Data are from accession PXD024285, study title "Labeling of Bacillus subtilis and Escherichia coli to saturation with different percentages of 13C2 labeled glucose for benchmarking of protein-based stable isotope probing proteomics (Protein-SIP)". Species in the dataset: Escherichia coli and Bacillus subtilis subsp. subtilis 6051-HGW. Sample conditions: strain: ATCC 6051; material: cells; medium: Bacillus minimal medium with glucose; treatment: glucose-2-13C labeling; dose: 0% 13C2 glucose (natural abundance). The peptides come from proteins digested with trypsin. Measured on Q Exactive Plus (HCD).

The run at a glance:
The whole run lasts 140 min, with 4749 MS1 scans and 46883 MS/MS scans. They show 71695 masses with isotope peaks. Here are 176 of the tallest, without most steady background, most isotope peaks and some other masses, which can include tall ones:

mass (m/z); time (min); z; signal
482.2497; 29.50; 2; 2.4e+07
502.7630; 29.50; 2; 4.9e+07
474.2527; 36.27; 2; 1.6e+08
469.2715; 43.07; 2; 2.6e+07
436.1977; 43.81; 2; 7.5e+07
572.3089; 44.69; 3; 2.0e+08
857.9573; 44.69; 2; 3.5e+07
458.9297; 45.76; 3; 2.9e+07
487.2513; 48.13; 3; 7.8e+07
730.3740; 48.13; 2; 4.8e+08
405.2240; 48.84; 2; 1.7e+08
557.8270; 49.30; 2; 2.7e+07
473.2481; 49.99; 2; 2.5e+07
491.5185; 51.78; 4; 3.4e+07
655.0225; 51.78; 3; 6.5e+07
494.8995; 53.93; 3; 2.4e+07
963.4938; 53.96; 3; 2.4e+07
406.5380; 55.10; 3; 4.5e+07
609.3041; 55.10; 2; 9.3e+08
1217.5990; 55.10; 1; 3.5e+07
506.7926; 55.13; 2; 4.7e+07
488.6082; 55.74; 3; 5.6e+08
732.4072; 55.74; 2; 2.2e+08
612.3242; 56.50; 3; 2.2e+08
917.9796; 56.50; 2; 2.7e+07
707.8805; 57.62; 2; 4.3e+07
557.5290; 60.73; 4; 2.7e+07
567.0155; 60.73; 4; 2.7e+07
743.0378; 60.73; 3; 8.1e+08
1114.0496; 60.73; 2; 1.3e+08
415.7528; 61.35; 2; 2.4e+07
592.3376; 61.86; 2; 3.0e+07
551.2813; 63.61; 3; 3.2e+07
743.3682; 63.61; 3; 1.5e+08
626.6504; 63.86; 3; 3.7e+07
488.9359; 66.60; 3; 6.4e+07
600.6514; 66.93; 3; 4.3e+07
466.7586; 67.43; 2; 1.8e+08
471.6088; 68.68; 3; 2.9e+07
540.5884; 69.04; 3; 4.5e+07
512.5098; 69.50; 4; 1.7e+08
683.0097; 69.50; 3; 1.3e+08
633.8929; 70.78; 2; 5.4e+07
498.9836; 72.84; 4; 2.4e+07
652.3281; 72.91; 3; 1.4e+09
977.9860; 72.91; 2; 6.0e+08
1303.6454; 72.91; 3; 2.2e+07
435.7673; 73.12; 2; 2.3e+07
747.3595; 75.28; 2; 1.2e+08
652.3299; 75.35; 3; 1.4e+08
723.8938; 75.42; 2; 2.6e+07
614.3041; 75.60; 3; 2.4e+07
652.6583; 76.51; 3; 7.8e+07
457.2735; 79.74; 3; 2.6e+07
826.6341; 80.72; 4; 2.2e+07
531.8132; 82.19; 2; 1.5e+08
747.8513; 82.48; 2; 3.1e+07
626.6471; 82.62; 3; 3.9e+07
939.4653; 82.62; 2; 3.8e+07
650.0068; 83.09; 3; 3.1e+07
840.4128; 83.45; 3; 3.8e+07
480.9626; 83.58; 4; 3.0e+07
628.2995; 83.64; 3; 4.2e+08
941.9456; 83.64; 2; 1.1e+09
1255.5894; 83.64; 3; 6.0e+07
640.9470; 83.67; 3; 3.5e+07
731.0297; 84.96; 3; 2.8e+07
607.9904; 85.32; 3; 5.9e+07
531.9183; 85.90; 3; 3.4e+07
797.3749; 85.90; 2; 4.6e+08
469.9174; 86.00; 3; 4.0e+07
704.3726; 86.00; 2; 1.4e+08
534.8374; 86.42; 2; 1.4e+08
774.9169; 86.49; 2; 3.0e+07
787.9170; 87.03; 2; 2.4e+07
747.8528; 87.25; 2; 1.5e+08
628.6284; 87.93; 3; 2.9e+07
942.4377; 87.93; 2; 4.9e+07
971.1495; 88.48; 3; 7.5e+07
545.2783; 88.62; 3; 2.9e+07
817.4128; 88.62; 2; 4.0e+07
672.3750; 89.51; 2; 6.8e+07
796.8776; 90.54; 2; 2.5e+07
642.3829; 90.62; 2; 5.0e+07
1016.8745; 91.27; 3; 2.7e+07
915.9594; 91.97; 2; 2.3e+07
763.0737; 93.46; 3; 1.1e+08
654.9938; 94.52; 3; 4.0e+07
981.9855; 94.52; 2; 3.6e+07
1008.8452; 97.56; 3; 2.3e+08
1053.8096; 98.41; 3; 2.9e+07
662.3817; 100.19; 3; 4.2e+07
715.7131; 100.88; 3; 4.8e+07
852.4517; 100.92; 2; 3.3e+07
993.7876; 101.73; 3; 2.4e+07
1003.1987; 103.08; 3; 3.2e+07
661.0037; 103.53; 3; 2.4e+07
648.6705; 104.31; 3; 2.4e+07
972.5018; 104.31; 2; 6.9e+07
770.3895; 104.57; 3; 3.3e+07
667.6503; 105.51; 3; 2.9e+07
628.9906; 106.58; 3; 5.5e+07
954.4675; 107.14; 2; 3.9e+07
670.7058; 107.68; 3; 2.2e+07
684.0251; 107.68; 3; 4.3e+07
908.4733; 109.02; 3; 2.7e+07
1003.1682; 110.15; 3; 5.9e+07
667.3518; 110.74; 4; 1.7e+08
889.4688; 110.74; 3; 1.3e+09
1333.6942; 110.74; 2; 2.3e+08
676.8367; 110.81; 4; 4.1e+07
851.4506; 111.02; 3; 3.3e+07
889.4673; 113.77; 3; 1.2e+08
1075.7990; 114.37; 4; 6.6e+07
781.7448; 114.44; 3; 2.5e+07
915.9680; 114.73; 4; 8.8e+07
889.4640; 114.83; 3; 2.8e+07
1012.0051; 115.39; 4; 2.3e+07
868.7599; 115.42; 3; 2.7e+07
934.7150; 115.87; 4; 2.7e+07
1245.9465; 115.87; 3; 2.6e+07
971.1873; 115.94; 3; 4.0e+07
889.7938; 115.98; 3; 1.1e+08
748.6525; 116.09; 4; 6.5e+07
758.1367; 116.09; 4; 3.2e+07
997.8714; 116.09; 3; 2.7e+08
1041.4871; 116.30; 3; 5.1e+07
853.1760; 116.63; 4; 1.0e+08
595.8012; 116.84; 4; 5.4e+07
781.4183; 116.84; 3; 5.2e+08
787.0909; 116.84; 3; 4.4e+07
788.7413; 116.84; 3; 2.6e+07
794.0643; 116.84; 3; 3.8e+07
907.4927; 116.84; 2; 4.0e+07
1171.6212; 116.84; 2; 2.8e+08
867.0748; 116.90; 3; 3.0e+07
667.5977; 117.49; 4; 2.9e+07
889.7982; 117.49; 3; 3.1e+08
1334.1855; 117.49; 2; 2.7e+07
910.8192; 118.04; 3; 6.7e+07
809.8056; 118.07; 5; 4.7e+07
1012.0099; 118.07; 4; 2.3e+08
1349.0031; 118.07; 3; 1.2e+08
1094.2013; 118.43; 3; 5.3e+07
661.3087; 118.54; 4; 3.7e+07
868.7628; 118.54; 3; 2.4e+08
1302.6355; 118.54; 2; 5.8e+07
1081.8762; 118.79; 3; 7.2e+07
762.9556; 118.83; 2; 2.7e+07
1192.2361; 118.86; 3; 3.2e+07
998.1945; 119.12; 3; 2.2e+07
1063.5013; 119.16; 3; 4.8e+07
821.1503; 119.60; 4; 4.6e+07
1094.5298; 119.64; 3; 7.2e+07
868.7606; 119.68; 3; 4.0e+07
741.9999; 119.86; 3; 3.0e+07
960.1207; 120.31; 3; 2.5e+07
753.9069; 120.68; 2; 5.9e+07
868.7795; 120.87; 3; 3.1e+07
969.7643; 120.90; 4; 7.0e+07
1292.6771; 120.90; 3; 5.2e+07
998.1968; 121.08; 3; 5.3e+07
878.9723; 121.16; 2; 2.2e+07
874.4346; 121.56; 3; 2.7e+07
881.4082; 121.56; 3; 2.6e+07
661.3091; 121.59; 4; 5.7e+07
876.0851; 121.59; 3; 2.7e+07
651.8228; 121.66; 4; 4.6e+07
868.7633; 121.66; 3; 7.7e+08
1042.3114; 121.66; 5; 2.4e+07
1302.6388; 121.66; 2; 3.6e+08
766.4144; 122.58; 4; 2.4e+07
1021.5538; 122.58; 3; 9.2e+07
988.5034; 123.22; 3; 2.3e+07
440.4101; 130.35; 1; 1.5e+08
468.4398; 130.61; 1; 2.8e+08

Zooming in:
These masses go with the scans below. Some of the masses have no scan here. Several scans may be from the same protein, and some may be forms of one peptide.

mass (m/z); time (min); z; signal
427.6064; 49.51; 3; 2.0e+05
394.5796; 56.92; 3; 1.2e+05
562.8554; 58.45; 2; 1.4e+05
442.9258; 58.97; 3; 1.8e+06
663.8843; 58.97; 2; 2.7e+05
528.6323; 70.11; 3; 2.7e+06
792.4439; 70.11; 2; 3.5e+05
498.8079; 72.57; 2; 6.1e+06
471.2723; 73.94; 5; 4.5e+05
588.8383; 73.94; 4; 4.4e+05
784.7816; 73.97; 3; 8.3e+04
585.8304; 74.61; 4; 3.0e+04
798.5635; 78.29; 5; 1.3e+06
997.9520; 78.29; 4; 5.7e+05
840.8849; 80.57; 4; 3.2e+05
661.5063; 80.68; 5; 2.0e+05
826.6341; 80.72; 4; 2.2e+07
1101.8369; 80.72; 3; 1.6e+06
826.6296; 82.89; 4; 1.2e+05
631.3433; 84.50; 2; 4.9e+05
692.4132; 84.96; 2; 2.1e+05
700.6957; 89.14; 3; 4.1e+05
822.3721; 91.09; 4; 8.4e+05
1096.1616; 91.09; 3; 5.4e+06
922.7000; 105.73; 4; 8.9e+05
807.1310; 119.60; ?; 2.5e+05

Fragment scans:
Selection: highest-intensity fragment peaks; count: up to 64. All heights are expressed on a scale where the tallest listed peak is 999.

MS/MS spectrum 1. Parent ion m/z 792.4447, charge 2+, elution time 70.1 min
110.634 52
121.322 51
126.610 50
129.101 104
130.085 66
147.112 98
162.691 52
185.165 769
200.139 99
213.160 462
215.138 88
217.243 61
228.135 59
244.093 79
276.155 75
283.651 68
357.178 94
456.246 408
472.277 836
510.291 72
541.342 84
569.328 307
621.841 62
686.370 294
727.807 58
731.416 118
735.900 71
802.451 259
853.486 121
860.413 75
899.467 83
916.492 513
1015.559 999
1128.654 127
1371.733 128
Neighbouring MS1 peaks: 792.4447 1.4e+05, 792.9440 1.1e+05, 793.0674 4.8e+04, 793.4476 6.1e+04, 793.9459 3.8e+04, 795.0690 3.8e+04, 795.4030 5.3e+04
Interpretation: LVENIVNAMKPVEK - 99%
Peaks accounted for:
| m/z | ion |
|---|---|
| 129.101 | y1-H2O |
| 130.085 | y1-NH3 |
| 147.112 | y1 |
| 185.165 | a2 |
| 200.139 | int NI-CO |
| 213.160 | b2 |
| 228.135 | int NI |
| 244.093 | int EN |
| 276.155 | y2 |
| 357.178 | int ENI |
| 456.246 | b4 |
| 472.277 | y4 |
| 569.328 | b5 |
| 621.841 | y11^2+ |
| 686.370 | y12^2+ |
| 731.416 | y6 |
| 735.900 | y13^2+ |
| 802.451 | y7 |
| 853.486 | b8 |
| 899.467 | y8-NH3 |
| 916.492 | y8 |
| 1015.559 | y9 |
| 1128.654 | y10 |
| 1371.733 | y12 |

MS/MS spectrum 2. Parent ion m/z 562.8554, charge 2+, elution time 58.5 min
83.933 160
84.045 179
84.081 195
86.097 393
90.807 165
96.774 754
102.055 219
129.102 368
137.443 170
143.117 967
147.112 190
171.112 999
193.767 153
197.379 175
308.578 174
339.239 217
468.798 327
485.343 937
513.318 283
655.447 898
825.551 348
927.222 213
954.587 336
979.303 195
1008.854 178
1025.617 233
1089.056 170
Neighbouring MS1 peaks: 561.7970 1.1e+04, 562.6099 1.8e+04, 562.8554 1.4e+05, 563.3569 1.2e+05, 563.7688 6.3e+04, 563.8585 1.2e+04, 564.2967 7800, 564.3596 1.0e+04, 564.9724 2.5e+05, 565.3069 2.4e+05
Interpretation: VAEGLGLPIKK - 99%
Peaks accounted for:
| m/z | ion |
|---|---|
| 84.045 | Imm-E-H2O |
| 84.081 | Imm-K-NH3 |
| 86.097 | Imm-L/I |
| 102.055 | Imm-E |
| 129.102 | y1-H2O |
| 143.117 | a2 |
| 147.112 | y1 |
| 171.112 | b2 |
| 339.239 | int PIK |
| 468.798 | y9-H2O^2+ |
| 485.343 | y4 |
| 513.318 | y10^2+ |
| 655.447 | y6 |
| 825.551 | y8 |
| 954.587 | y9 |

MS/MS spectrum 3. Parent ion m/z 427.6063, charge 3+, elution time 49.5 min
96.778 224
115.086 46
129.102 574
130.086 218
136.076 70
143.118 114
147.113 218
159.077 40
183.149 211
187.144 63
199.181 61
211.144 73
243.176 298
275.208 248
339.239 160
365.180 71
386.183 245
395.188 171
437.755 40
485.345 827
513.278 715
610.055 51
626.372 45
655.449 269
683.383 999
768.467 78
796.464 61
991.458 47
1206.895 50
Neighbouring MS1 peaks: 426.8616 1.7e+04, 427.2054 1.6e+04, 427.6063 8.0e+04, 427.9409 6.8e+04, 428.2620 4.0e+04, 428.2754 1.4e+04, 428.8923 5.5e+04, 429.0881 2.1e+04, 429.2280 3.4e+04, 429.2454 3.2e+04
Against scan 2, the neutral mass is about 156.10 Da heavier. The peaks in common include scan 2's y1, y4 and y6.
Interpretation: RVAEGLGLPIKK - 99%
Peaks accounted for:
| m/z | ion |
|---|---|
| 129.102 | y1-H2O |
| 130.086 | y1-NH3 |
| 147.113 | y1 |
| 183.149 | int LP-CO |
| 211.144 | int LP |
| 243.176 | y4^2+ |
| 275.208 | y2 |
| 339.239 | int PIK |
| 485.345 | y4 |
| 513.278 | b5 |
| 655.449 | y6 |
| 683.383 | b7 |
| 768.467 | a8 |
| 796.464 | b8 |

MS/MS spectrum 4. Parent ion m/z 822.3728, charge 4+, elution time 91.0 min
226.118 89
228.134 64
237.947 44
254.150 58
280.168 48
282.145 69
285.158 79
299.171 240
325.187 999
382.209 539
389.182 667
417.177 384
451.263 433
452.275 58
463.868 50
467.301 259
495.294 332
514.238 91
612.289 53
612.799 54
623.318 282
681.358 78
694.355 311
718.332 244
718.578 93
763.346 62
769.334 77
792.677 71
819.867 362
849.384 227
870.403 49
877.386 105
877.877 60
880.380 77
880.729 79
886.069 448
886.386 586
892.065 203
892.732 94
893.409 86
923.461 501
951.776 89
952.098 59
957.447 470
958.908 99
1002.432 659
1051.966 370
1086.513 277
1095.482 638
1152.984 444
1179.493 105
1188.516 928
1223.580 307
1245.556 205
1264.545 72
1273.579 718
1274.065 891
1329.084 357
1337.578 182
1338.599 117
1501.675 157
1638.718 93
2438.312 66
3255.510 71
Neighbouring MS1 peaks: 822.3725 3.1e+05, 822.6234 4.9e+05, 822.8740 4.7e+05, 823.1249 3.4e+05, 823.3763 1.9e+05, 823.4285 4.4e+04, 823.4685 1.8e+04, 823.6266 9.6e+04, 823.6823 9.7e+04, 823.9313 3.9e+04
Interpretation: [Gln->pyro-Glu]-QAAYPVQGIADSVSYDHYDHYTQAGDLYR - 99%
Peaks accounted for:
| m/z | ion |
|---|---|
| 226.118 | a3 |
| 228.134 | int VQ |
| 285.158 | int VQG |
| 299.171 | int QGI |
| 325.187 | int PVQ |
| 382.209 | int PVQG |
| 389.182 | a4 |
| 417.177 | b4 |
| 451.263 | y3 |
| 495.294 | int PVQGI |
| 514.238 | b5 |
| 612.289 | y10^2+ |
| 623.318 | y5 |
| 694.355 | y6 |
| 792.677 | y20^3+ |
| 819.867 | y13^2+ |
| 849.384 | y22^3+ |
| 877.386 | y14^2+ |
| 892.065 | y23^3+ |
| 893.409 | b17^2+ |
| 923.461 | y8 |
| 957.447 | y25^3+ |
| 958.908 | y15^2+ |
| 1002.432 | y16^2+ |
| 1051.966 | y17^2+ |
| 1086.513 | y9 |
| 1095.482 | y18^2+ |
| 1152.984 | y19^2+ |
| 1179.493 | y20-H2O^2+ |
| 1188.516 | y20^2+ |
| 1223.580 | y10 |
| 1264.545 | y22-H2O^2+ |
| 1273.579 | y22^2+ |
| 1329.084 | y23-NH3^2+ |
| 1337.578 | y23^2+ |
| 1338.599 | y11 |
| 1501.675 | y12 |
| 1638.718 | y13 |

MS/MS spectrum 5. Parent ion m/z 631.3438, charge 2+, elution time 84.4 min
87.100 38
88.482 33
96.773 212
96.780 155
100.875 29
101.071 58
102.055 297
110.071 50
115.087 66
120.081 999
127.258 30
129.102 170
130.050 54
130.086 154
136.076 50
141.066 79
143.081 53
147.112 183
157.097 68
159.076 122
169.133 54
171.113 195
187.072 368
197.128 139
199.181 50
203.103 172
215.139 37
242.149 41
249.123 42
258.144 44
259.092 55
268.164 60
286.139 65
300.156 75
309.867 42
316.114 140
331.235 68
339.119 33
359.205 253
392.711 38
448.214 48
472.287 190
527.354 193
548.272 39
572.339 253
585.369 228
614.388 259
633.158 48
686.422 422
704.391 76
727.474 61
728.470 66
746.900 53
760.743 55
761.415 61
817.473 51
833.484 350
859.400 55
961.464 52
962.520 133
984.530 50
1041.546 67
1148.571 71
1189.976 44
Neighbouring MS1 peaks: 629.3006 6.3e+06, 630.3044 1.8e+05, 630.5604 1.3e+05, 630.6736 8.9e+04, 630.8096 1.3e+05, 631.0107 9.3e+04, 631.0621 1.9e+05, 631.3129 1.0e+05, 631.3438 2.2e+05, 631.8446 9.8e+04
Interpretation: LGEEFTLIRPS - 99%
Peaks accounted for:
| m/z | ion |
|---|---|
| 102.055 | Imm-E |
| 120.081 | Imm-F |
| 171.113 | b2 |
| 203.103 | y2 |
| 300.156 | b3 |
| 316.114 | int GEE |
| 359.205 | y3 |
| 472.287 | y4 |
| 585.369 | y5 |
| 686.422 | y6 |
| 833.484 | y7 |
| 962.520 | y8 |

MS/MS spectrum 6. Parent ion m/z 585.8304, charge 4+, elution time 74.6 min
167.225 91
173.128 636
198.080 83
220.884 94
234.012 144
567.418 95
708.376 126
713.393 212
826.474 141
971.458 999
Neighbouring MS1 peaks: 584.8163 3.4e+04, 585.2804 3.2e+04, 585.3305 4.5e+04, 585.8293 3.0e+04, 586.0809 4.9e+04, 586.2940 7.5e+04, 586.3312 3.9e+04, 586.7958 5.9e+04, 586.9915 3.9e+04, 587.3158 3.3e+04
Interpretation: TRLVENIVNAMKPVEKEEIK - 60%
Peaks accounted for:
| m/z | ion |
|---|---|
| 708.376 | y12^2+ |
| 713.393 | b6 |
| 826.474 | b7 |

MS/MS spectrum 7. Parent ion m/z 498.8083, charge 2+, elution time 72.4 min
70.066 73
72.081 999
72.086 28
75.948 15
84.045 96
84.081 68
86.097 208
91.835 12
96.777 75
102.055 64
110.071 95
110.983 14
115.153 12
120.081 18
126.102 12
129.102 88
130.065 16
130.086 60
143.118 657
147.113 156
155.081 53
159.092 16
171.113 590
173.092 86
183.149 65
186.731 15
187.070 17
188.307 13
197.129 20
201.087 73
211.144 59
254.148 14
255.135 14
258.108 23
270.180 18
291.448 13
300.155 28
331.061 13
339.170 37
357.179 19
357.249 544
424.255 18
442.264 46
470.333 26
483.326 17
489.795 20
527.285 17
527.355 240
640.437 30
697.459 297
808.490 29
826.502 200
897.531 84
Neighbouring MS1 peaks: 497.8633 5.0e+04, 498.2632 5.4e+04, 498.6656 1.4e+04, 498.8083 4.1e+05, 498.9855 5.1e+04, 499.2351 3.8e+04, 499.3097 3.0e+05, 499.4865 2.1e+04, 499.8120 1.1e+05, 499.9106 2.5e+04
Relative to scan 2, the neutral mass is about 128.09 Da lighter. Shared peaks include that scan's b2 and y1. Moved by the same mass: that scan's y4 to 357.249 (y3 here), y6 to 527.355 (y5 here), y8 to 697.459 (y7 here), y9 to 826.502 (y8 here).
Interpretation: VAEGLGLPIK - 99%
Peaks accounted for:
| m/z | ion |
|---|---|
| 70.066 | Imm-P |
| 72.081 | Imm-V |
| 84.045 | Imm-E-H2O |
| 84.081 | Imm-K-NH3 |
| 86.097 | Imm-L/I |
| 102.055 | Imm-E |
| 129.102 | y1-H2O |
| 130.086 | y1-NH3 |
| 143.118 | a2 |
| 147.113 | y1 |
| 171.113 | b2 |
| 173.092 | int AE-CO |
| 183.149 | int LP-CO |
| 187.070 | int EG |
| 201.087 | int AE |
| 211.144 | int LP |
| 258.108 | int AEG |
| 300.155 | b3 |
| 339.170 | b4-H2O |
| 357.179 | b4 |
| 357.249 | y3 |
| 470.333 | y4 |
| 527.285 | b6 |
| 527.355 | y5 |
| 640.437 | y6 |
| 697.459 | y7 |
| 808.490 | y8-H2O |
| 826.502 | y8 |

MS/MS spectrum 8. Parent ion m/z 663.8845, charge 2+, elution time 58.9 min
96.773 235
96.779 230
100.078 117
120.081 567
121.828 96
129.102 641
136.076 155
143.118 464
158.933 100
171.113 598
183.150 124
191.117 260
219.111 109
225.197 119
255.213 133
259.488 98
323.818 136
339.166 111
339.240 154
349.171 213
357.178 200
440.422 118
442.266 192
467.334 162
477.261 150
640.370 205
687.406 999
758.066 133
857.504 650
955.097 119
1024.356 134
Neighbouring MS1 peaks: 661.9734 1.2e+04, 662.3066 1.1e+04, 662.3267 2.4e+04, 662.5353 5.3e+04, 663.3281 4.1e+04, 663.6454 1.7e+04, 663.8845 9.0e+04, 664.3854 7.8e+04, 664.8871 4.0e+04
Relative to scan 2, this peptide measures about 202.06 Da heavier. The peaks in common include that scan's b2. Shifted by that mass: scan 2's y1 to 349.171 (y3 here), y4 to 687.406 (y6 here), y6 to 857.504 (y8 here).
Interpretation: VAEGLGLPIKKDS - 99%
Peaks accounted for:
| m/z | ion |
|---|---|
| 143.118 | a2 |
| 171.113 | b2 |
| 339.166 | b4-H2O |
| 339.240 | int PIK |
| 349.171 | y3 |
| 357.178 | b4 |
| 467.334 | int PIKK |
| 477.261 | y4 |
| 640.370 | b7 |
| 687.406 | y6 |
| 857.504 | y8 |

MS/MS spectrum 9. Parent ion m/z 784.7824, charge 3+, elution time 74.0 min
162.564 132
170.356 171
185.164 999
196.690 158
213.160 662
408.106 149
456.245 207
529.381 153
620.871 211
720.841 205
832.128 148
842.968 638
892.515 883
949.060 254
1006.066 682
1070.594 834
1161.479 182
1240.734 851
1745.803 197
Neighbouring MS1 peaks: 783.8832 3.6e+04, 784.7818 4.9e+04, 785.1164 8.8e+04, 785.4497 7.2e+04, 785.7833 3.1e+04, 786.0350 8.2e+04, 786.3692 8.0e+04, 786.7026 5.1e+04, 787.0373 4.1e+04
Compared with scan 1, the neutral mass is about 768.45 Da heavier. Recurring here: that scan's b2 and b4. Shifted by that mass, divided by the ion's charge: scan 1's y4 to 1240.734 (y10 here), y11^2+ to 1006.066 (y17^2+ here), y12^2+ to 1070.594 (y18^2+ here).
Interpretation: LVENIVNAMKPVEKEEIKLR - 90%
Peaks accounted for:
| m/z | ion |
|---|---|
| 185.164 | a2 |
| 213.160 | b2 |
| 456.245 | b4 |
| 529.381 | y4 |
| 620.871 | y10^2+ |
| 842.968 | y14^2+ |
| 892.515 | y15^2+ |
| 949.060 | y16^2+ |
| 1006.066 | y17^2+ |
| 1070.594 | y18^2+ |
| 1240.734 | y10 |

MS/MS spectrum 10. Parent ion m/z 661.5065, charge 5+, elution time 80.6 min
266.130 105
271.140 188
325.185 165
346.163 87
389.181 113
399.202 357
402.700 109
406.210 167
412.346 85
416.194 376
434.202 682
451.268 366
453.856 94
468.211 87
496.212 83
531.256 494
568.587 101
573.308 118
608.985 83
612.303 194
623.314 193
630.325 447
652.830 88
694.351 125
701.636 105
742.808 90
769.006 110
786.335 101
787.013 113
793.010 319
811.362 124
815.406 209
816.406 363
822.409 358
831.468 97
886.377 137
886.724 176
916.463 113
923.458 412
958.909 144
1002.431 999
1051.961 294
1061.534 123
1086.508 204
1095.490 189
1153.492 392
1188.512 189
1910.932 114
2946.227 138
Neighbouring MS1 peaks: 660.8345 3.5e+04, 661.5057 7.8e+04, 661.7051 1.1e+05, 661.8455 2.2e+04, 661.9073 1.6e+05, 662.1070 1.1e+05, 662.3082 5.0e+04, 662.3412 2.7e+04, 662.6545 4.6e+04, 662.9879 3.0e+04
Compared with scan 4, this peptide measures about 17.03 Da heavier. The peaks in common include that scan's y8, y9, y10^2+, y15^2+, y16^2+, y17^2+, y18^2+ and y20^2+. Shifted by that mass: scan 4's b4 to 434.202.
Interpretation: QAAYPVQGIADSVSYDHYDHYTQAGDLYR - 99%
Peaks accounted for:
| m/z | ion |
|---|---|
| 271.140 | b3 |
| 325.185 | int PVQ |
| 402.700 | y7-H2O^2+ |
| 406.210 | a4 |
| 416.194 | b4-H2O |
| 434.202 | b4 |
| 451.268 | y3 |
| 531.256 | b5 |
| 612.303 | y10^2+ |
| 623.314 | y5 |
| 630.325 | b6 |
| 694.351 | y6 |
| 701.636 | y17^3+ |
| 769.006 | y19^3+ |
| 811.362 | y13-NH3^2+ |
| 815.406 | b8 |
| 822.409 | y7 |
| 923.458 | y8 |
| 958.909 | y15^2+ |
| 1002.431 | y16^2+ |
| 1051.961 | y17^2+ |
| 1086.508 | y9 |
| 1095.490 | y18^2+ |
| 1188.512 | y20^2+ |

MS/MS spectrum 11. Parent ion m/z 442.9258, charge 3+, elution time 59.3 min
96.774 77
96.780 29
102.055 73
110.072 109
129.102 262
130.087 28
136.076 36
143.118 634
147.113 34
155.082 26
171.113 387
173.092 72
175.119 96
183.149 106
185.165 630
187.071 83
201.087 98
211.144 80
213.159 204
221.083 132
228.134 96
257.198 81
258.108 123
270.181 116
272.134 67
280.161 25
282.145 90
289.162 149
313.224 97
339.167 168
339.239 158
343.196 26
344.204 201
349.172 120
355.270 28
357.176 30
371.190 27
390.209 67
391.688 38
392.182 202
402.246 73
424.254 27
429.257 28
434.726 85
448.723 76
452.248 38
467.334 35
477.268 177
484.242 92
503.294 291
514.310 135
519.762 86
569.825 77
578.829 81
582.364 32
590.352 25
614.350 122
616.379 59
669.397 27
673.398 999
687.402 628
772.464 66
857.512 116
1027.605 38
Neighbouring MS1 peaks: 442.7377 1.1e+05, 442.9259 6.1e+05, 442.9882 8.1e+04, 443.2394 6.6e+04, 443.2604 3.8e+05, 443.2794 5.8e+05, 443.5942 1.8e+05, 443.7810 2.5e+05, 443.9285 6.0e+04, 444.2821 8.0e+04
The same neutral mass as scan 8, at another charge and at about the same time. Shared peaks include that scan's b2, b4, y3, y4, y6 and y8.
Interpretation: VAEGLGLPIKKDS - 99%
Peaks accounted for:
| m/z | ion |
|---|---|
| 102.055 | Imm-E |
| 143.118 | a2 |
| 171.113 | b2 |
| 228.134 | int GLG |
| 258.108 | int AEG |
| 282.145 | b3-H2O |
| 339.167 | b4-H2O |
| 339.239 | int PIK |
| 344.204 | y6^2+ |
| 349.172 | y3 |
| 357.176 | b4 |
| 371.190 | int AEGL |
| 429.257 | y8^2+ |
| 452.248 | b5-H2O |
| 467.334 | int PIKK |
| 477.268 | y4 |
| 514.310 | y10^2+ |
| 569.825 | y11-H2O^2+ |
| 578.829 | y11^2+ |
| 582.364 | int PIKKD |
| 590.352 | y5 |
| 614.350 | y12^2+ |
| 669.397 | y6-H2O |
| 687.402 | y6 |
| 857.512 | y8 |
| 1027.605 | y10 |
Probable second peptide in the scan: LVGIITNR, 2+, precursor 443.28. Ions: y1 175.119, b2 213.159, b3 270.181, y2 289.162, y3 390.209, y4 503.294, y5 616.379, y6 673.398, y7 772.464

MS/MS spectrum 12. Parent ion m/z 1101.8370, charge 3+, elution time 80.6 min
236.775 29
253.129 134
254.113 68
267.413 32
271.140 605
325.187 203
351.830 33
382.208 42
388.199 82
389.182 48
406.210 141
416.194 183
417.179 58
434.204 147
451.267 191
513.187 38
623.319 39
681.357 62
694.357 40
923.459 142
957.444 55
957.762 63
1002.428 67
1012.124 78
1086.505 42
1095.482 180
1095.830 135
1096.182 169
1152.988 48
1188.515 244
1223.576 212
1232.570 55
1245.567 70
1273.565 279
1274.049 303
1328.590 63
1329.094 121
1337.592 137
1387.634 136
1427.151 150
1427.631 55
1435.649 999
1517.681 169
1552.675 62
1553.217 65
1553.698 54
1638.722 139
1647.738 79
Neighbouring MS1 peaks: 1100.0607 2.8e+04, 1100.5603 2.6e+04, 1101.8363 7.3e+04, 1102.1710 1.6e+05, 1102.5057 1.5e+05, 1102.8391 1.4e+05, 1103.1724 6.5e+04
The same neutral mass as scan 10, in a different charge state and at about the same time. Shared peaks include scan 10's y3, y5, y6, y8, y9, y16^2+, y18^2+ and y20^2+.
Interpretation: QAAYPVQGIADSVSYDHYDHYTQAGDLYR - 99%
Peaks accounted for:
| m/z | ion |
|---|---|
| 253.129 | b3-H2O |
| 254.113 | b3-NH3 |
| 271.140 | b3 |
| 325.187 | int PVQ |
| 382.208 | int PVQG |
| 406.210 | a4 |
| 416.194 | b4-H2O |
| 417.179 | b4-NH3 |
| 434.204 | b4 |
| 451.267 | y3 |
| 623.319 | y5 |
| 694.357 | y6 |
| 923.459 | y8 |
| 1002.428 | y16^2+ |
| 1086.505 | y9 |
| 1095.482 | y18^2+ |
| 1095.830 | precursor-H2O^3+ |
| 1096.182 | precursor-NH3^3+ |
| 1152.988 | y19^2+ |
| 1188.515 | y20^2+ |
| 1223.576 | y10 |
| 1232.570 | b22-H2O^2+ |
| 1273.565 | y22^2+ |
| 1328.590 | y23-H2O^2+ |
| 1329.094 | y23-NH3^2+ |
| 1337.592 | y23^2+ |
| 1427.151 | b26^2+ |
| 1435.649 | y25^2+ |
| 1552.675 | y27^2+ |
| 1638.722 | y13 |
| 1647.738 | b16-H2O |

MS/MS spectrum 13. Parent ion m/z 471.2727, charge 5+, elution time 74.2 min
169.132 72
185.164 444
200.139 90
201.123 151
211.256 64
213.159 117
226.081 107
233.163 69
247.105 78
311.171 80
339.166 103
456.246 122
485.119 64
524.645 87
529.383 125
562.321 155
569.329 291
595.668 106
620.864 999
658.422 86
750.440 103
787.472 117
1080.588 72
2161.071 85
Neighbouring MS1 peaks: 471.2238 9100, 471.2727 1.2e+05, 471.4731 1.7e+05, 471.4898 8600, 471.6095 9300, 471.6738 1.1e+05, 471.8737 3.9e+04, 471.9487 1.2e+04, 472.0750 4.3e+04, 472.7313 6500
The same neutral mass as scan 9, at another charge and at about the same time. Shared peaks include that scan's b2, b4, y4 and y10^2+.
Interpretation: LVENIVNAMKPVEKEEIKLR - 90%
Peaks accounted for:
| m/z | ion |
|---|---|
| 185.164 | a2 |
| 200.139 | y3-NH3^2+ |
| 213.159 | b2 |
| 456.246 | b4 |
| 529.383 | y4 |
| 562.321 | y14^3+ |
| 569.329 | b5 |
| 620.864 | y10^2+ |
| 658.422 | y5 |
| 750.440 | y12^2+ |
| 787.472 | y6 |
| 1080.588 | b19-H2O^2+ |

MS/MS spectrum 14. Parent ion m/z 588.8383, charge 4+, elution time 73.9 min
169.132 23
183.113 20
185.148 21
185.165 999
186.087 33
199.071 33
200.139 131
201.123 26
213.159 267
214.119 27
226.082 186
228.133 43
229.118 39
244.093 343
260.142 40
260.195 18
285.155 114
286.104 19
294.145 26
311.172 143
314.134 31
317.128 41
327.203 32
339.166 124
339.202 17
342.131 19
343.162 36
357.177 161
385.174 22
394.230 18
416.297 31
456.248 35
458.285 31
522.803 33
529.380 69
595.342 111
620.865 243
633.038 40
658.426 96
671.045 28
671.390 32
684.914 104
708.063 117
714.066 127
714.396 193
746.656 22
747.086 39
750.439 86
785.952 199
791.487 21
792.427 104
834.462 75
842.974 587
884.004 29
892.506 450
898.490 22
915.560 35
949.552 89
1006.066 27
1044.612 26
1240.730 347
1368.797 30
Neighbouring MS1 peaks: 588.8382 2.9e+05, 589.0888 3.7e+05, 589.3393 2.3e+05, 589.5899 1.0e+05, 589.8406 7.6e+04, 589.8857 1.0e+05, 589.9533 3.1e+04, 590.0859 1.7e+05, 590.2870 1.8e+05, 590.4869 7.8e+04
Same neutral mass as scan 9, in a different charge state and at about the same time. Shared peaks include scan 9's b2, b4, y4, y10, y10^2+, y14^2+, y15^2+ and y17^2+.
Interpretation: LVENIVNAMKPVEKEEIKLR - 99%
Peaks accounted for:
| m/z | ion |
|---|---|
| 185.165 | a2 |
| 186.087 | int NA |
| 200.139 | y3-NH3^2+ |
| 201.123 | int VE-CO |
| 213.159 | b2 |
| 214.119 | int VN |
| 226.082 | int EN-H2O |
| 228.133 | int NI |
| 229.118 | int VE |
| 244.093 | int EN |
| 260.142 | int MK |
| 285.155 | int VNA |
| 317.128 | int NAM |
| 327.203 | int NIV |
| 339.166 | int ENI-H2O |
| 343.162 | int VEN |
| 357.177 | int ENI |
| 394.230 | y6^2+ |
| 416.297 | y3 |
| 456.248 | b4 |
| 458.285 | y7^2+ |
| 522.803 | y8^2+ |
| 529.380 | y4 |
| 595.342 | y15^3+ |
| 620.865 | y10^2+ |
| 633.038 | y16^3+ |
| 658.426 | y5 |
| 671.045 | y17^3+ |
| 684.914 | y11^2+ |
| 714.066 | y18^3+ |
| 714.396 | y18^3+ isotope |
| 747.086 | y19^3+ |
| 750.439 | y12^2+ |
| 785.952 | y13^2+ |
| 834.462 | y14-NH3^2+ |
| 842.974 | y14^2+ |
| 884.004 | y15-NH3^2+ |
| 892.506 | y15^2+ |
| 915.560 | y7 |
| 1006.066 | y17^2+ |
| 1044.612 | y8 |
| 1240.730 | y10 |
| 1368.797 | y11 |

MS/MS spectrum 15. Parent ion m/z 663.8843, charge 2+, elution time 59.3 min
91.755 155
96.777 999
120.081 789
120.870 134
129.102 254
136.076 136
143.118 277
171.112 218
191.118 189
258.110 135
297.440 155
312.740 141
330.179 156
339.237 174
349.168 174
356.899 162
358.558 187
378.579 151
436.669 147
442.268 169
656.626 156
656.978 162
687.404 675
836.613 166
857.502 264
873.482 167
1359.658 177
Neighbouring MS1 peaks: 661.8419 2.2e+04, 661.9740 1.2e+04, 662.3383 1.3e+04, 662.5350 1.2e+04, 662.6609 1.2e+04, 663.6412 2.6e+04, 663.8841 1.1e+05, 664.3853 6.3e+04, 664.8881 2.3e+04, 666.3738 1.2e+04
Same precursor as scan 8 and at about the same time. Shared peaks include scan 8's b2, y3, y6 and y8.
Interpretation: VAEGLGLPIKKDS - 90%
Peaks accounted for:
| m/z | ion |
|---|---|
| 143.118 | a2 |
| 171.112 | b2 |
| 258.110 | int AEG |
| 339.237 | int PIK |
| 349.168 | y3 |
| 687.404 | y6 |
| 857.502 | y8 |

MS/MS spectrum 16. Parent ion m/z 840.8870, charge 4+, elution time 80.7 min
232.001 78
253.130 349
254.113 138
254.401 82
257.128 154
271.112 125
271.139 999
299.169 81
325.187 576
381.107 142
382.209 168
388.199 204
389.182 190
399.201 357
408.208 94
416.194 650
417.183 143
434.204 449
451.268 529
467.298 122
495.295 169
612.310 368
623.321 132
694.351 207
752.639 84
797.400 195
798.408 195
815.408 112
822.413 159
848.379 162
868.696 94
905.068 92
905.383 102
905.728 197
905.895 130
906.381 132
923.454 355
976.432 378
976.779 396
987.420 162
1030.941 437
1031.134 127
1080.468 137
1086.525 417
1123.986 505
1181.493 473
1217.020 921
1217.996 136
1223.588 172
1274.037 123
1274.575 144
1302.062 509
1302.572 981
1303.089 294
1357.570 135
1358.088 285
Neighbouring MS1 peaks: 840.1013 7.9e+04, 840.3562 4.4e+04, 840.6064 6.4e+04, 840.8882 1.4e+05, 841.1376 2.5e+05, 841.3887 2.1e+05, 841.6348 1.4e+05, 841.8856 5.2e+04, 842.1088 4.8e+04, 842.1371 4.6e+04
Against scan 10, the neutral mass is about 57.02 Da heavier. Recurring here: that scan's b4, b8, y3, y5, y6, y7, y8 and y9. Shifted by that mass, divided by the ion's charge: that scan's y15^2+ to 987.420, y16^2+ to 1030.941, y17^2+ to 1080.468, y18^2+ to 1123.986, y20^2+ to 1217.020.
Interpretation: QAAYPVQGIADSVSYDH[Carbamidomethyl]YDHYTQAGDLYR - 55%; QAAYPVQGIADSVSYDHYDH[Carbamidomethyl]YTQAGDLYR - 10%
Peaks accounted for under the best match:
| m/z | ion |
|---|---|
| 253.130 | b3-H2O |
| 254.113 | b3-NH3 |
| 271.139 | b3 |
| 299.169 | int QGI |
| 325.187 | int PVQ |
| 382.209 | int PVQG |
| 416.194 | b4-H2O |
| 417.183 | b4-NH3 |
| 434.204 | b4 |
| 451.268 | y3 |
| 495.295 | int PVQGI |
| 612.310 | b6-H2O |
| 623.321 | y5 |
| 694.351 | y6 |
| 797.400 | b8-H2O |
| 798.408 | b8-H2O isotope |
| 815.408 | b8 |
| 822.413 | y7 |
| 848.379 | y13^2+ |
| 905.895 | y14^2+ |
| 923.454 | y8 |
| 976.432 | y25^3+ |
| 987.420 | y15^2+ |
| 1030.941 | y16^2+ |
| 1080.468 | y17^2+ |
| 1086.525 | y9 |
| 1123.986 | y18^2+ |
| 1181.493 | y19^2+ |
| 1217.020 | y20^2+ |
| 1223.588 | y10 |
| 1302.062 | y22^2+ |
| 1302.572 | y22^2+ isotope |
| 1357.570 | y23-NH3^2+ |

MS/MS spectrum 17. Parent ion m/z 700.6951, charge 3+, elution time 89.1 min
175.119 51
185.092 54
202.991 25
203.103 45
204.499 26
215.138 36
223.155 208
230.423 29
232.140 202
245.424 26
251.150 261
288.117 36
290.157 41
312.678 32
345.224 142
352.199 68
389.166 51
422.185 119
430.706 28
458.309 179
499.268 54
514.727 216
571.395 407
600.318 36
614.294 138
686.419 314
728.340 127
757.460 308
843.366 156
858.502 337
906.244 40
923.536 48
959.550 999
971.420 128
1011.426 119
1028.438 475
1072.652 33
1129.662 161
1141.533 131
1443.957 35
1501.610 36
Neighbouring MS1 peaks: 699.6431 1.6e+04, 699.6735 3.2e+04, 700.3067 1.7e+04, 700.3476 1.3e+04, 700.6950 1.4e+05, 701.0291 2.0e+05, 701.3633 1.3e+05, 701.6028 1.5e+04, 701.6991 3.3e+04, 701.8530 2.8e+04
Interpretation: HITFDNDQGITTADLLIGR - 99%
Peaks accounted for:
| m/z | ion |
|---|---|
| 175.119 | y1 |
| 185.092 | int TT-H2O |
| 203.103 | int TT |
| 215.138 | int IT |
| 223.155 | a2 |
| 232.140 | y2 |
| 251.150 | b2 |
| 288.117 | int TAD |
| 345.224 | y3 |
| 352.199 | b3 |
| 389.166 | int TTAD |
| 422.185 | b7^2+ |
| 458.309 | y4 |
| 499.268 | b4 |
| 514.727 | b9^2+ |
| 571.395 | y5 |
| 614.294 | b5 |
| 686.419 | y6 |
| 728.340 | b6 |
| 757.460 | y7 |
| 843.366 | b7 |
| 858.502 | y8 |
| 959.550 | y9 |
| 971.420 | b8 |
| 1011.426 | b9-NH3 |
| 1028.438 | b9 |
| 1072.652 | y10 |
| 1129.662 | y11 |
| 1141.533 | b10 |

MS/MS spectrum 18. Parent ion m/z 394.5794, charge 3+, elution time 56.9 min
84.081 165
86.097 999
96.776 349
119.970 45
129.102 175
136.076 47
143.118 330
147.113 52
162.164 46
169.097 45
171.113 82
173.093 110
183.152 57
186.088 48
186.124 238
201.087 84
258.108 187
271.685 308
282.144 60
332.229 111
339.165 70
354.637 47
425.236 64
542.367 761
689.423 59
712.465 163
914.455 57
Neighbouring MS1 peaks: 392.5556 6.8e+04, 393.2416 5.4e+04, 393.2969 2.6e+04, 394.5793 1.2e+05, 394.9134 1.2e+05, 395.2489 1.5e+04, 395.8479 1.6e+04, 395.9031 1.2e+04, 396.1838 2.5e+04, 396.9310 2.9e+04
Compared with scan 2, the neutral mass is about 57.02 Da heavier. The peaks in common include scan 2's b2 and y1. Shifted by that mass: scan 2's y4 to 542.367, y6 to 712.465.
Interpretation: VAEGLGLPIK[Carbamidomethyl]K - 90%
Peaks accounted for:
| m/z | ion |
|---|---|
| 84.081 | Imm-K-NH3 |
| 86.097 | Imm-L/I |
| 129.102 | y1-H2O |
| 143.118 | a2 |
| 147.113 | y1 |
| 171.113 | b2 |
| 173.093 | int AE-CO |
| 201.087 | int AE |
| 258.108 | int AEG |
| 271.685 | y4^2+ |
| 282.144 | b3-H2O |
| 332.229 | y2 |
| 339.165 | b4-H2O |
| 542.367 | y4 |
| 712.465 | y6 |

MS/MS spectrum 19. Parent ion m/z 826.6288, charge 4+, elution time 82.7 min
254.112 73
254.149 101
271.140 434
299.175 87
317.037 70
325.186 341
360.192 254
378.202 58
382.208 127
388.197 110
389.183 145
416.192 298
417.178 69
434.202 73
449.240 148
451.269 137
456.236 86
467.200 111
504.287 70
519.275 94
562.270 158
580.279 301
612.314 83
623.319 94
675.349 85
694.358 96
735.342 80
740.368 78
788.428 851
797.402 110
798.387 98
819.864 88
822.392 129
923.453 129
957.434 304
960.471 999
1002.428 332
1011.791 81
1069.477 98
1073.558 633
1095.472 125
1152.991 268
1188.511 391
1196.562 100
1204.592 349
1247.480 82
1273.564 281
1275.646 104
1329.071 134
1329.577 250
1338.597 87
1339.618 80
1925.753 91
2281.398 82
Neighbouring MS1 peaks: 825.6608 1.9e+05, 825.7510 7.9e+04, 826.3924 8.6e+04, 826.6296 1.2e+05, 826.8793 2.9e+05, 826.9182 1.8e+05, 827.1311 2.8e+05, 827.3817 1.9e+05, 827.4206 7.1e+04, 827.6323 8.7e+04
Same neutral mass as scan 12, at another charge, but 2 min later. Shared peaks include scan 12's y5, y6, y8, y16^2+, y18^2+, y19^2+, y20^2+ and y22^2+.
Interpretation: QAAYPVQGIADSVSYDHYDHYTQAGDLYR - 90%
Peaks accounted for:
| m/z | ion |
|---|---|
| 254.112 | b3-NH3 |
| 271.140 | b3 |
| 325.186 | int PVQ |
| 360.192 | int YPV |
| 382.208 | int PVQG |
| 416.192 | b4-H2O |
| 417.178 | b4-NH3 |
| 434.202 | b4 |
| 451.269 | y3 |
| 612.314 | b6-H2O |
| 623.319 | y5 |
| 694.358 | y6 |
| 740.368 | b7-H2O |
| 797.402 | b8-H2O |
| 798.387 | b8-NH3 |
| 819.864 | y13^2+ |
| 923.453 | y8 |
| 957.434 | y25^3+ |
| 1002.428 | y16^2+ |
| 1011.791 | y26^3+ |
| 1069.477 | y9-NH3 |
| 1095.472 | y18^2+ |
| 1152.991 | y19^2+ |
| 1188.511 | y20^2+ |
| 1273.564 | y22^2+ |
| 1329.071 | y23-NH3^2+ |
| 1329.577 | y23-NH3^2+ isotope |
| 1338.597 | y11 |

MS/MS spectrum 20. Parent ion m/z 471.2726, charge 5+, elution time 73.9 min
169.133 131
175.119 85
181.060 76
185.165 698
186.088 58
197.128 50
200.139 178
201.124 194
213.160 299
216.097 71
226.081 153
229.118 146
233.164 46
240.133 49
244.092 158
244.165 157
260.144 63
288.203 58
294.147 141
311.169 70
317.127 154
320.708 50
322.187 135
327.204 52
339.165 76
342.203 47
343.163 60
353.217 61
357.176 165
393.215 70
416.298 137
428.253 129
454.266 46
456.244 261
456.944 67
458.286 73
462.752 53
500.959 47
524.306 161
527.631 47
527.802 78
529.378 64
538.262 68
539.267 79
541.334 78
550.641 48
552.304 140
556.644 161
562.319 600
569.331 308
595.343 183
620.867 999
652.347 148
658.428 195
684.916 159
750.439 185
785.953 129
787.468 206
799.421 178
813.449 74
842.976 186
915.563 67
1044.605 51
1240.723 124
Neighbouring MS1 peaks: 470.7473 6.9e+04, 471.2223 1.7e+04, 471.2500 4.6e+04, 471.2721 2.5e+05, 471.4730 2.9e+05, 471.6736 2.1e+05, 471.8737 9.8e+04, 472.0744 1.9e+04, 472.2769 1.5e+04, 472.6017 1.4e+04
The same precursor as scan 13 and at about the same time. The peaks in common include that scan's b4, b5, y4, y5, y6, y10^2+, y12^2+ and y14^3+.
Interpretation: LVENIVNAMKPVEKEEIKLR - 99%
Peaks accounted for:
| m/z | ion |
|---|---|
| 169.133 | int PV-CO |
| 175.119 | y1 |
| 185.165 | a2 |
| 186.088 | int NA |
| 197.128 | int PV |
| 200.139 | y3-NH3^2+ |
| 201.124 | int VE-CO |
| 213.160 | b2 |
| 216.097 | int EN-CO |
| 226.081 | int EN-H2O |
| 229.118 | int VE |
| 244.092 | int EN |
| 260.144 | int MK |
| 288.203 | y2 |
| 317.127 | int NAM |
| 320.708 | y5-H2O^2+ |
| 327.204 | int NIV |
| 339.165 | int ENI-H2O |
| 342.203 | b3 |
| 343.163 | int VEN |
| 357.176 | int ENI |
| 416.298 | y3 |
| 428.253 | a4 |
| 454.266 | int KPVE |
| 456.244 | b4 |
| 456.944 | y11^3+ |
| 458.286 | y7^2+ |
| 524.306 | y13^3+ |
| 529.378 | y4 |
| 541.334 | a5 |
| 552.304 | b5-NH3 |
| 562.319 | y14^3+ |
| 569.331 | b5 |
| 595.343 | y15^3+ |
| 620.867 | y10^2+ |
| 658.428 | y5 |
| 684.916 | y11^2+ |
| 750.439 | y12^2+ |
| 785.953 | y13^2+ |
| 787.468 | y6 |
| 842.976 | y14^2+ |
| 915.563 | y7 |
| 1044.605 | y8 |
| 1240.723 | y10 |

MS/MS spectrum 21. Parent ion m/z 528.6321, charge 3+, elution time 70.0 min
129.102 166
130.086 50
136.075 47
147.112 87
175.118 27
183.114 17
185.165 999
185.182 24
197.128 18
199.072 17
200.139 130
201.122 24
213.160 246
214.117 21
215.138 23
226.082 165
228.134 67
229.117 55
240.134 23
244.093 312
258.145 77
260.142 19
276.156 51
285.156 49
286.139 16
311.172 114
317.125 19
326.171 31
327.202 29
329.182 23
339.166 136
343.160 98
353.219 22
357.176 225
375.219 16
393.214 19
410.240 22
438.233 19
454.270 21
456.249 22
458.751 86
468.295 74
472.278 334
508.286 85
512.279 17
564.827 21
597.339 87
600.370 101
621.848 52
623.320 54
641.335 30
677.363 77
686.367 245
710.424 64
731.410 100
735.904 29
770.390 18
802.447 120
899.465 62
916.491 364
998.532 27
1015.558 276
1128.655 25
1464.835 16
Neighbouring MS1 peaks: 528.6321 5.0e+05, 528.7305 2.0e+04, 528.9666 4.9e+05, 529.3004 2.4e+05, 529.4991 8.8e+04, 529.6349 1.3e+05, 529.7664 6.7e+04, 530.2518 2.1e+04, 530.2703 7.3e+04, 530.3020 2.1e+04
Same neutral mass as scan 1, at another charge and at about the same time. Shared peaks include that scan's y6, y7, y8, y9, y10, y11^2+, y12^2+ and y13^2+.
Interpretation: LVENIVNAMKPVEK - 99%
Peaks accounted for:
| m/z | ion |
|---|---|
| 129.102 | y1-H2O |
| 130.086 | y1-NH3 |
| 147.112 | y1 |
| 185.165 | a2 |
| 197.128 | int PV |
| 200.139 | int NI-CO |
| 201.122 | int VE-CO |
| 213.160 | b2 |
| 214.117 | int VN |
| 226.082 | int EN-H2O |
| 228.134 | int NI |
| 229.117 | int VE |
| 244.093 | int EN |
| 258.145 | y2-H2O |
| 260.142 | int MK |
| 276.156 | y2 |
| 285.156 | int VNA |
| 317.125 | int NAM |
| 326.171 | int PVE |
| 327.202 | int NIV |
| 339.166 | int ENI-H2O |
| 343.160 | int VEN |
| 357.176 | int ENI |
| 375.219 | y3 |
| 393.214 | y7-NH3^2+ |
| 438.233 | b4-H2O |
| 454.270 | y4-H2O |
| 456.249 | b4 |
| 458.751 | y8^2+ |
| 472.278 | y4 |
| 508.286 | y9^2+ |
| 564.827 | y10^2+ |
| 600.370 | y5 |
| 621.848 | y11^2+ |
| 677.363 | y12-H2O^2+ |
| 686.367 | y12^2+ |
| 731.410 | y6 |
| 735.904 | y13^2+ |
| 802.447 | y7 |
| 899.465 | y8-NH3 |
| 916.491 | y8 |
| 998.532 | y9-NH3 |
| 1015.558 | y9 |
| 1128.655 | y10 |

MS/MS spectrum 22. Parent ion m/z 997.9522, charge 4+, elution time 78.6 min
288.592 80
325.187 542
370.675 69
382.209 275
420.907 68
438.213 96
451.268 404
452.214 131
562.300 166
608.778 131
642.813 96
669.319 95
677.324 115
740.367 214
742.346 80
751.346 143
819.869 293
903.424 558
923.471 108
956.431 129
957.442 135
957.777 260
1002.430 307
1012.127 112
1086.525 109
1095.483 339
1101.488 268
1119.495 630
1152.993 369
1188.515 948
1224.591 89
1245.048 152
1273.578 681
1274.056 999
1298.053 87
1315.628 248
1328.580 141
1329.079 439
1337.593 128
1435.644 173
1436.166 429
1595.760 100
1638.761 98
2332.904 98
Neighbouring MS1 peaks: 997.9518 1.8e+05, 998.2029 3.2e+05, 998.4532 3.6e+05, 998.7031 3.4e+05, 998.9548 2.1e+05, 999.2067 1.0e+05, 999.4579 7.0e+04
Relative to scan 10, the neutral mass is about 685.28 Da heavier. Shared peaks include that scan's y3, y8, y9, y16^2+, y18^2+ and y20^2+. Moved by the same mass: that scan's b3 to 956.431 (b9 here), b4 to 1119.495 (b10 here), b6 to 1315.628 (b12 here).
Interpretation: ESPEDKQAAYPVQGIADSVSYDHYDHYTQAGDLYR - 90%
Peaks accounted for:
| m/z | ion |
|---|---|
| 325.187 | int PVQ |
| 382.209 | int PVQG |
| 451.268 | y3 |
| 608.778 | b11^2+ |
| 669.319 | int PEDKQA |
| 677.324 | y6-NH3 |
| 742.346 | b14-NH3^2+ |
| 751.346 | y12^2+ |
| 819.869 | y13^2+ |
| 923.471 | y8 |
| 956.431 | b9 |
| 957.442 | y25^3+ |
| 957.777 | y25^3+ isotope |
| 1002.430 | y16^2+ |
| 1086.525 | y9 |
| 1095.483 | y18^2+ |
| 1101.488 | b10-H2O |
| 1119.495 | b10 |
| 1152.993 | y19^2+ |
| 1188.515 | y20^2+ |
| 1245.048 | y21^2+ |
| 1273.578 | y22^2+ |
| 1315.628 | b12 |
| 1328.580 | y23-H2O^2+ |
| 1329.079 | y23-NH3^2+ |
| 1337.593 | y23^2+ |
| 1435.644 | y25^2+ |
| 1595.760 | b15-H2O |
| 1638.761 | y13 |

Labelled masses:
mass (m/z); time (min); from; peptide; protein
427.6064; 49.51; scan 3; RVAEGLGLPIKK; katA
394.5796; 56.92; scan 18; VAEGLGLPIK[Carbamidomethyl]K; katA
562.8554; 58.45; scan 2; VAEGLGLPIKK; katA
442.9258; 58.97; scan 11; VAEGLGLPIKKDS; katA
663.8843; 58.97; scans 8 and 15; VAEGLGLPIKKDS; katA
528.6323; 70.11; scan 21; LVENIVNAMKPVEK; katA
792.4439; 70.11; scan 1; LVENIVNAMKPVEK; katA
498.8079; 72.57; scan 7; VAEGLGLPIK; katA
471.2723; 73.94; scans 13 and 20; LVENIVNAMKPVEKEEIKLR; katA
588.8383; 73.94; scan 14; LVENIVNAMKPVEKEEIKLR; katA
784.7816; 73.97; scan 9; LVENIVNAMKPVEKEEIKLR; katA
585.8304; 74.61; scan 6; TRLVENIVNAMKPVEKEEIK (uncertain); katA, if the peptide is right
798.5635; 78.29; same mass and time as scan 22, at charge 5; ESPEDKQAAYPVQGIADSVSYDHYDHYTQAGDLYR; katA
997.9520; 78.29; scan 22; ESPEDKQAAYPVQGIADSVSYDHYDHYTQAGDLYR; katA
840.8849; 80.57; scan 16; QAAYPVQGIADSVSYDH[Carbamidomethyl]YDHYTQAGDLYR (uncertain); katA, if the peptide is right
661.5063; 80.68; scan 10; QAAYPVQGIADSVSYDHYDHYTQAGDLYR; katA
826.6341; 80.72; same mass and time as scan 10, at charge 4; QAAYPVQGIADSVSYDHYDHYTQAGDLYR; katA
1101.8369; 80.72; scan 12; QAAYPVQGIADSVSYDHYDHYTQAGDLYR; katA
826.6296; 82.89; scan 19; QAAYPVQGIADSVSYDHYDHYTQAGDLYR; katA
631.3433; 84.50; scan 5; LGEEFTLIRPS; ywrF
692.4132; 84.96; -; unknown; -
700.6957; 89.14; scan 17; HITFDNDQGITTADLLIGR; ywrF
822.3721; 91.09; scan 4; [Gln->pyro-Glu]-QAAYPVQGIADSVSYDHYDHYTQAGDLYR; katA
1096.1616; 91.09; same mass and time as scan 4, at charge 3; [Gln->pyro-Glu]-QAAYPVQGIADSVSYDHYDHYTQAGDLYR; katA
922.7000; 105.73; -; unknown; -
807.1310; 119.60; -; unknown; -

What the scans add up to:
- Scans 1, 2, 3, 4, 7, 8, 9, 10, 11, 12, 13, 14, 15, 18, 19, 20, 21 and 22: 8 peptides of Vegetative catalase (katA, P26901). These scans cover residues 392-426, 436-455 and 470-483 of its 483 residues. Scans 6 and 16 may belong here too.
- Scans 5 and 17: 2 peptides of Uncharacterized protein YwrF (ywrF, O05220). These scans cover residues 140-158 and 195-205 of its 205 residues.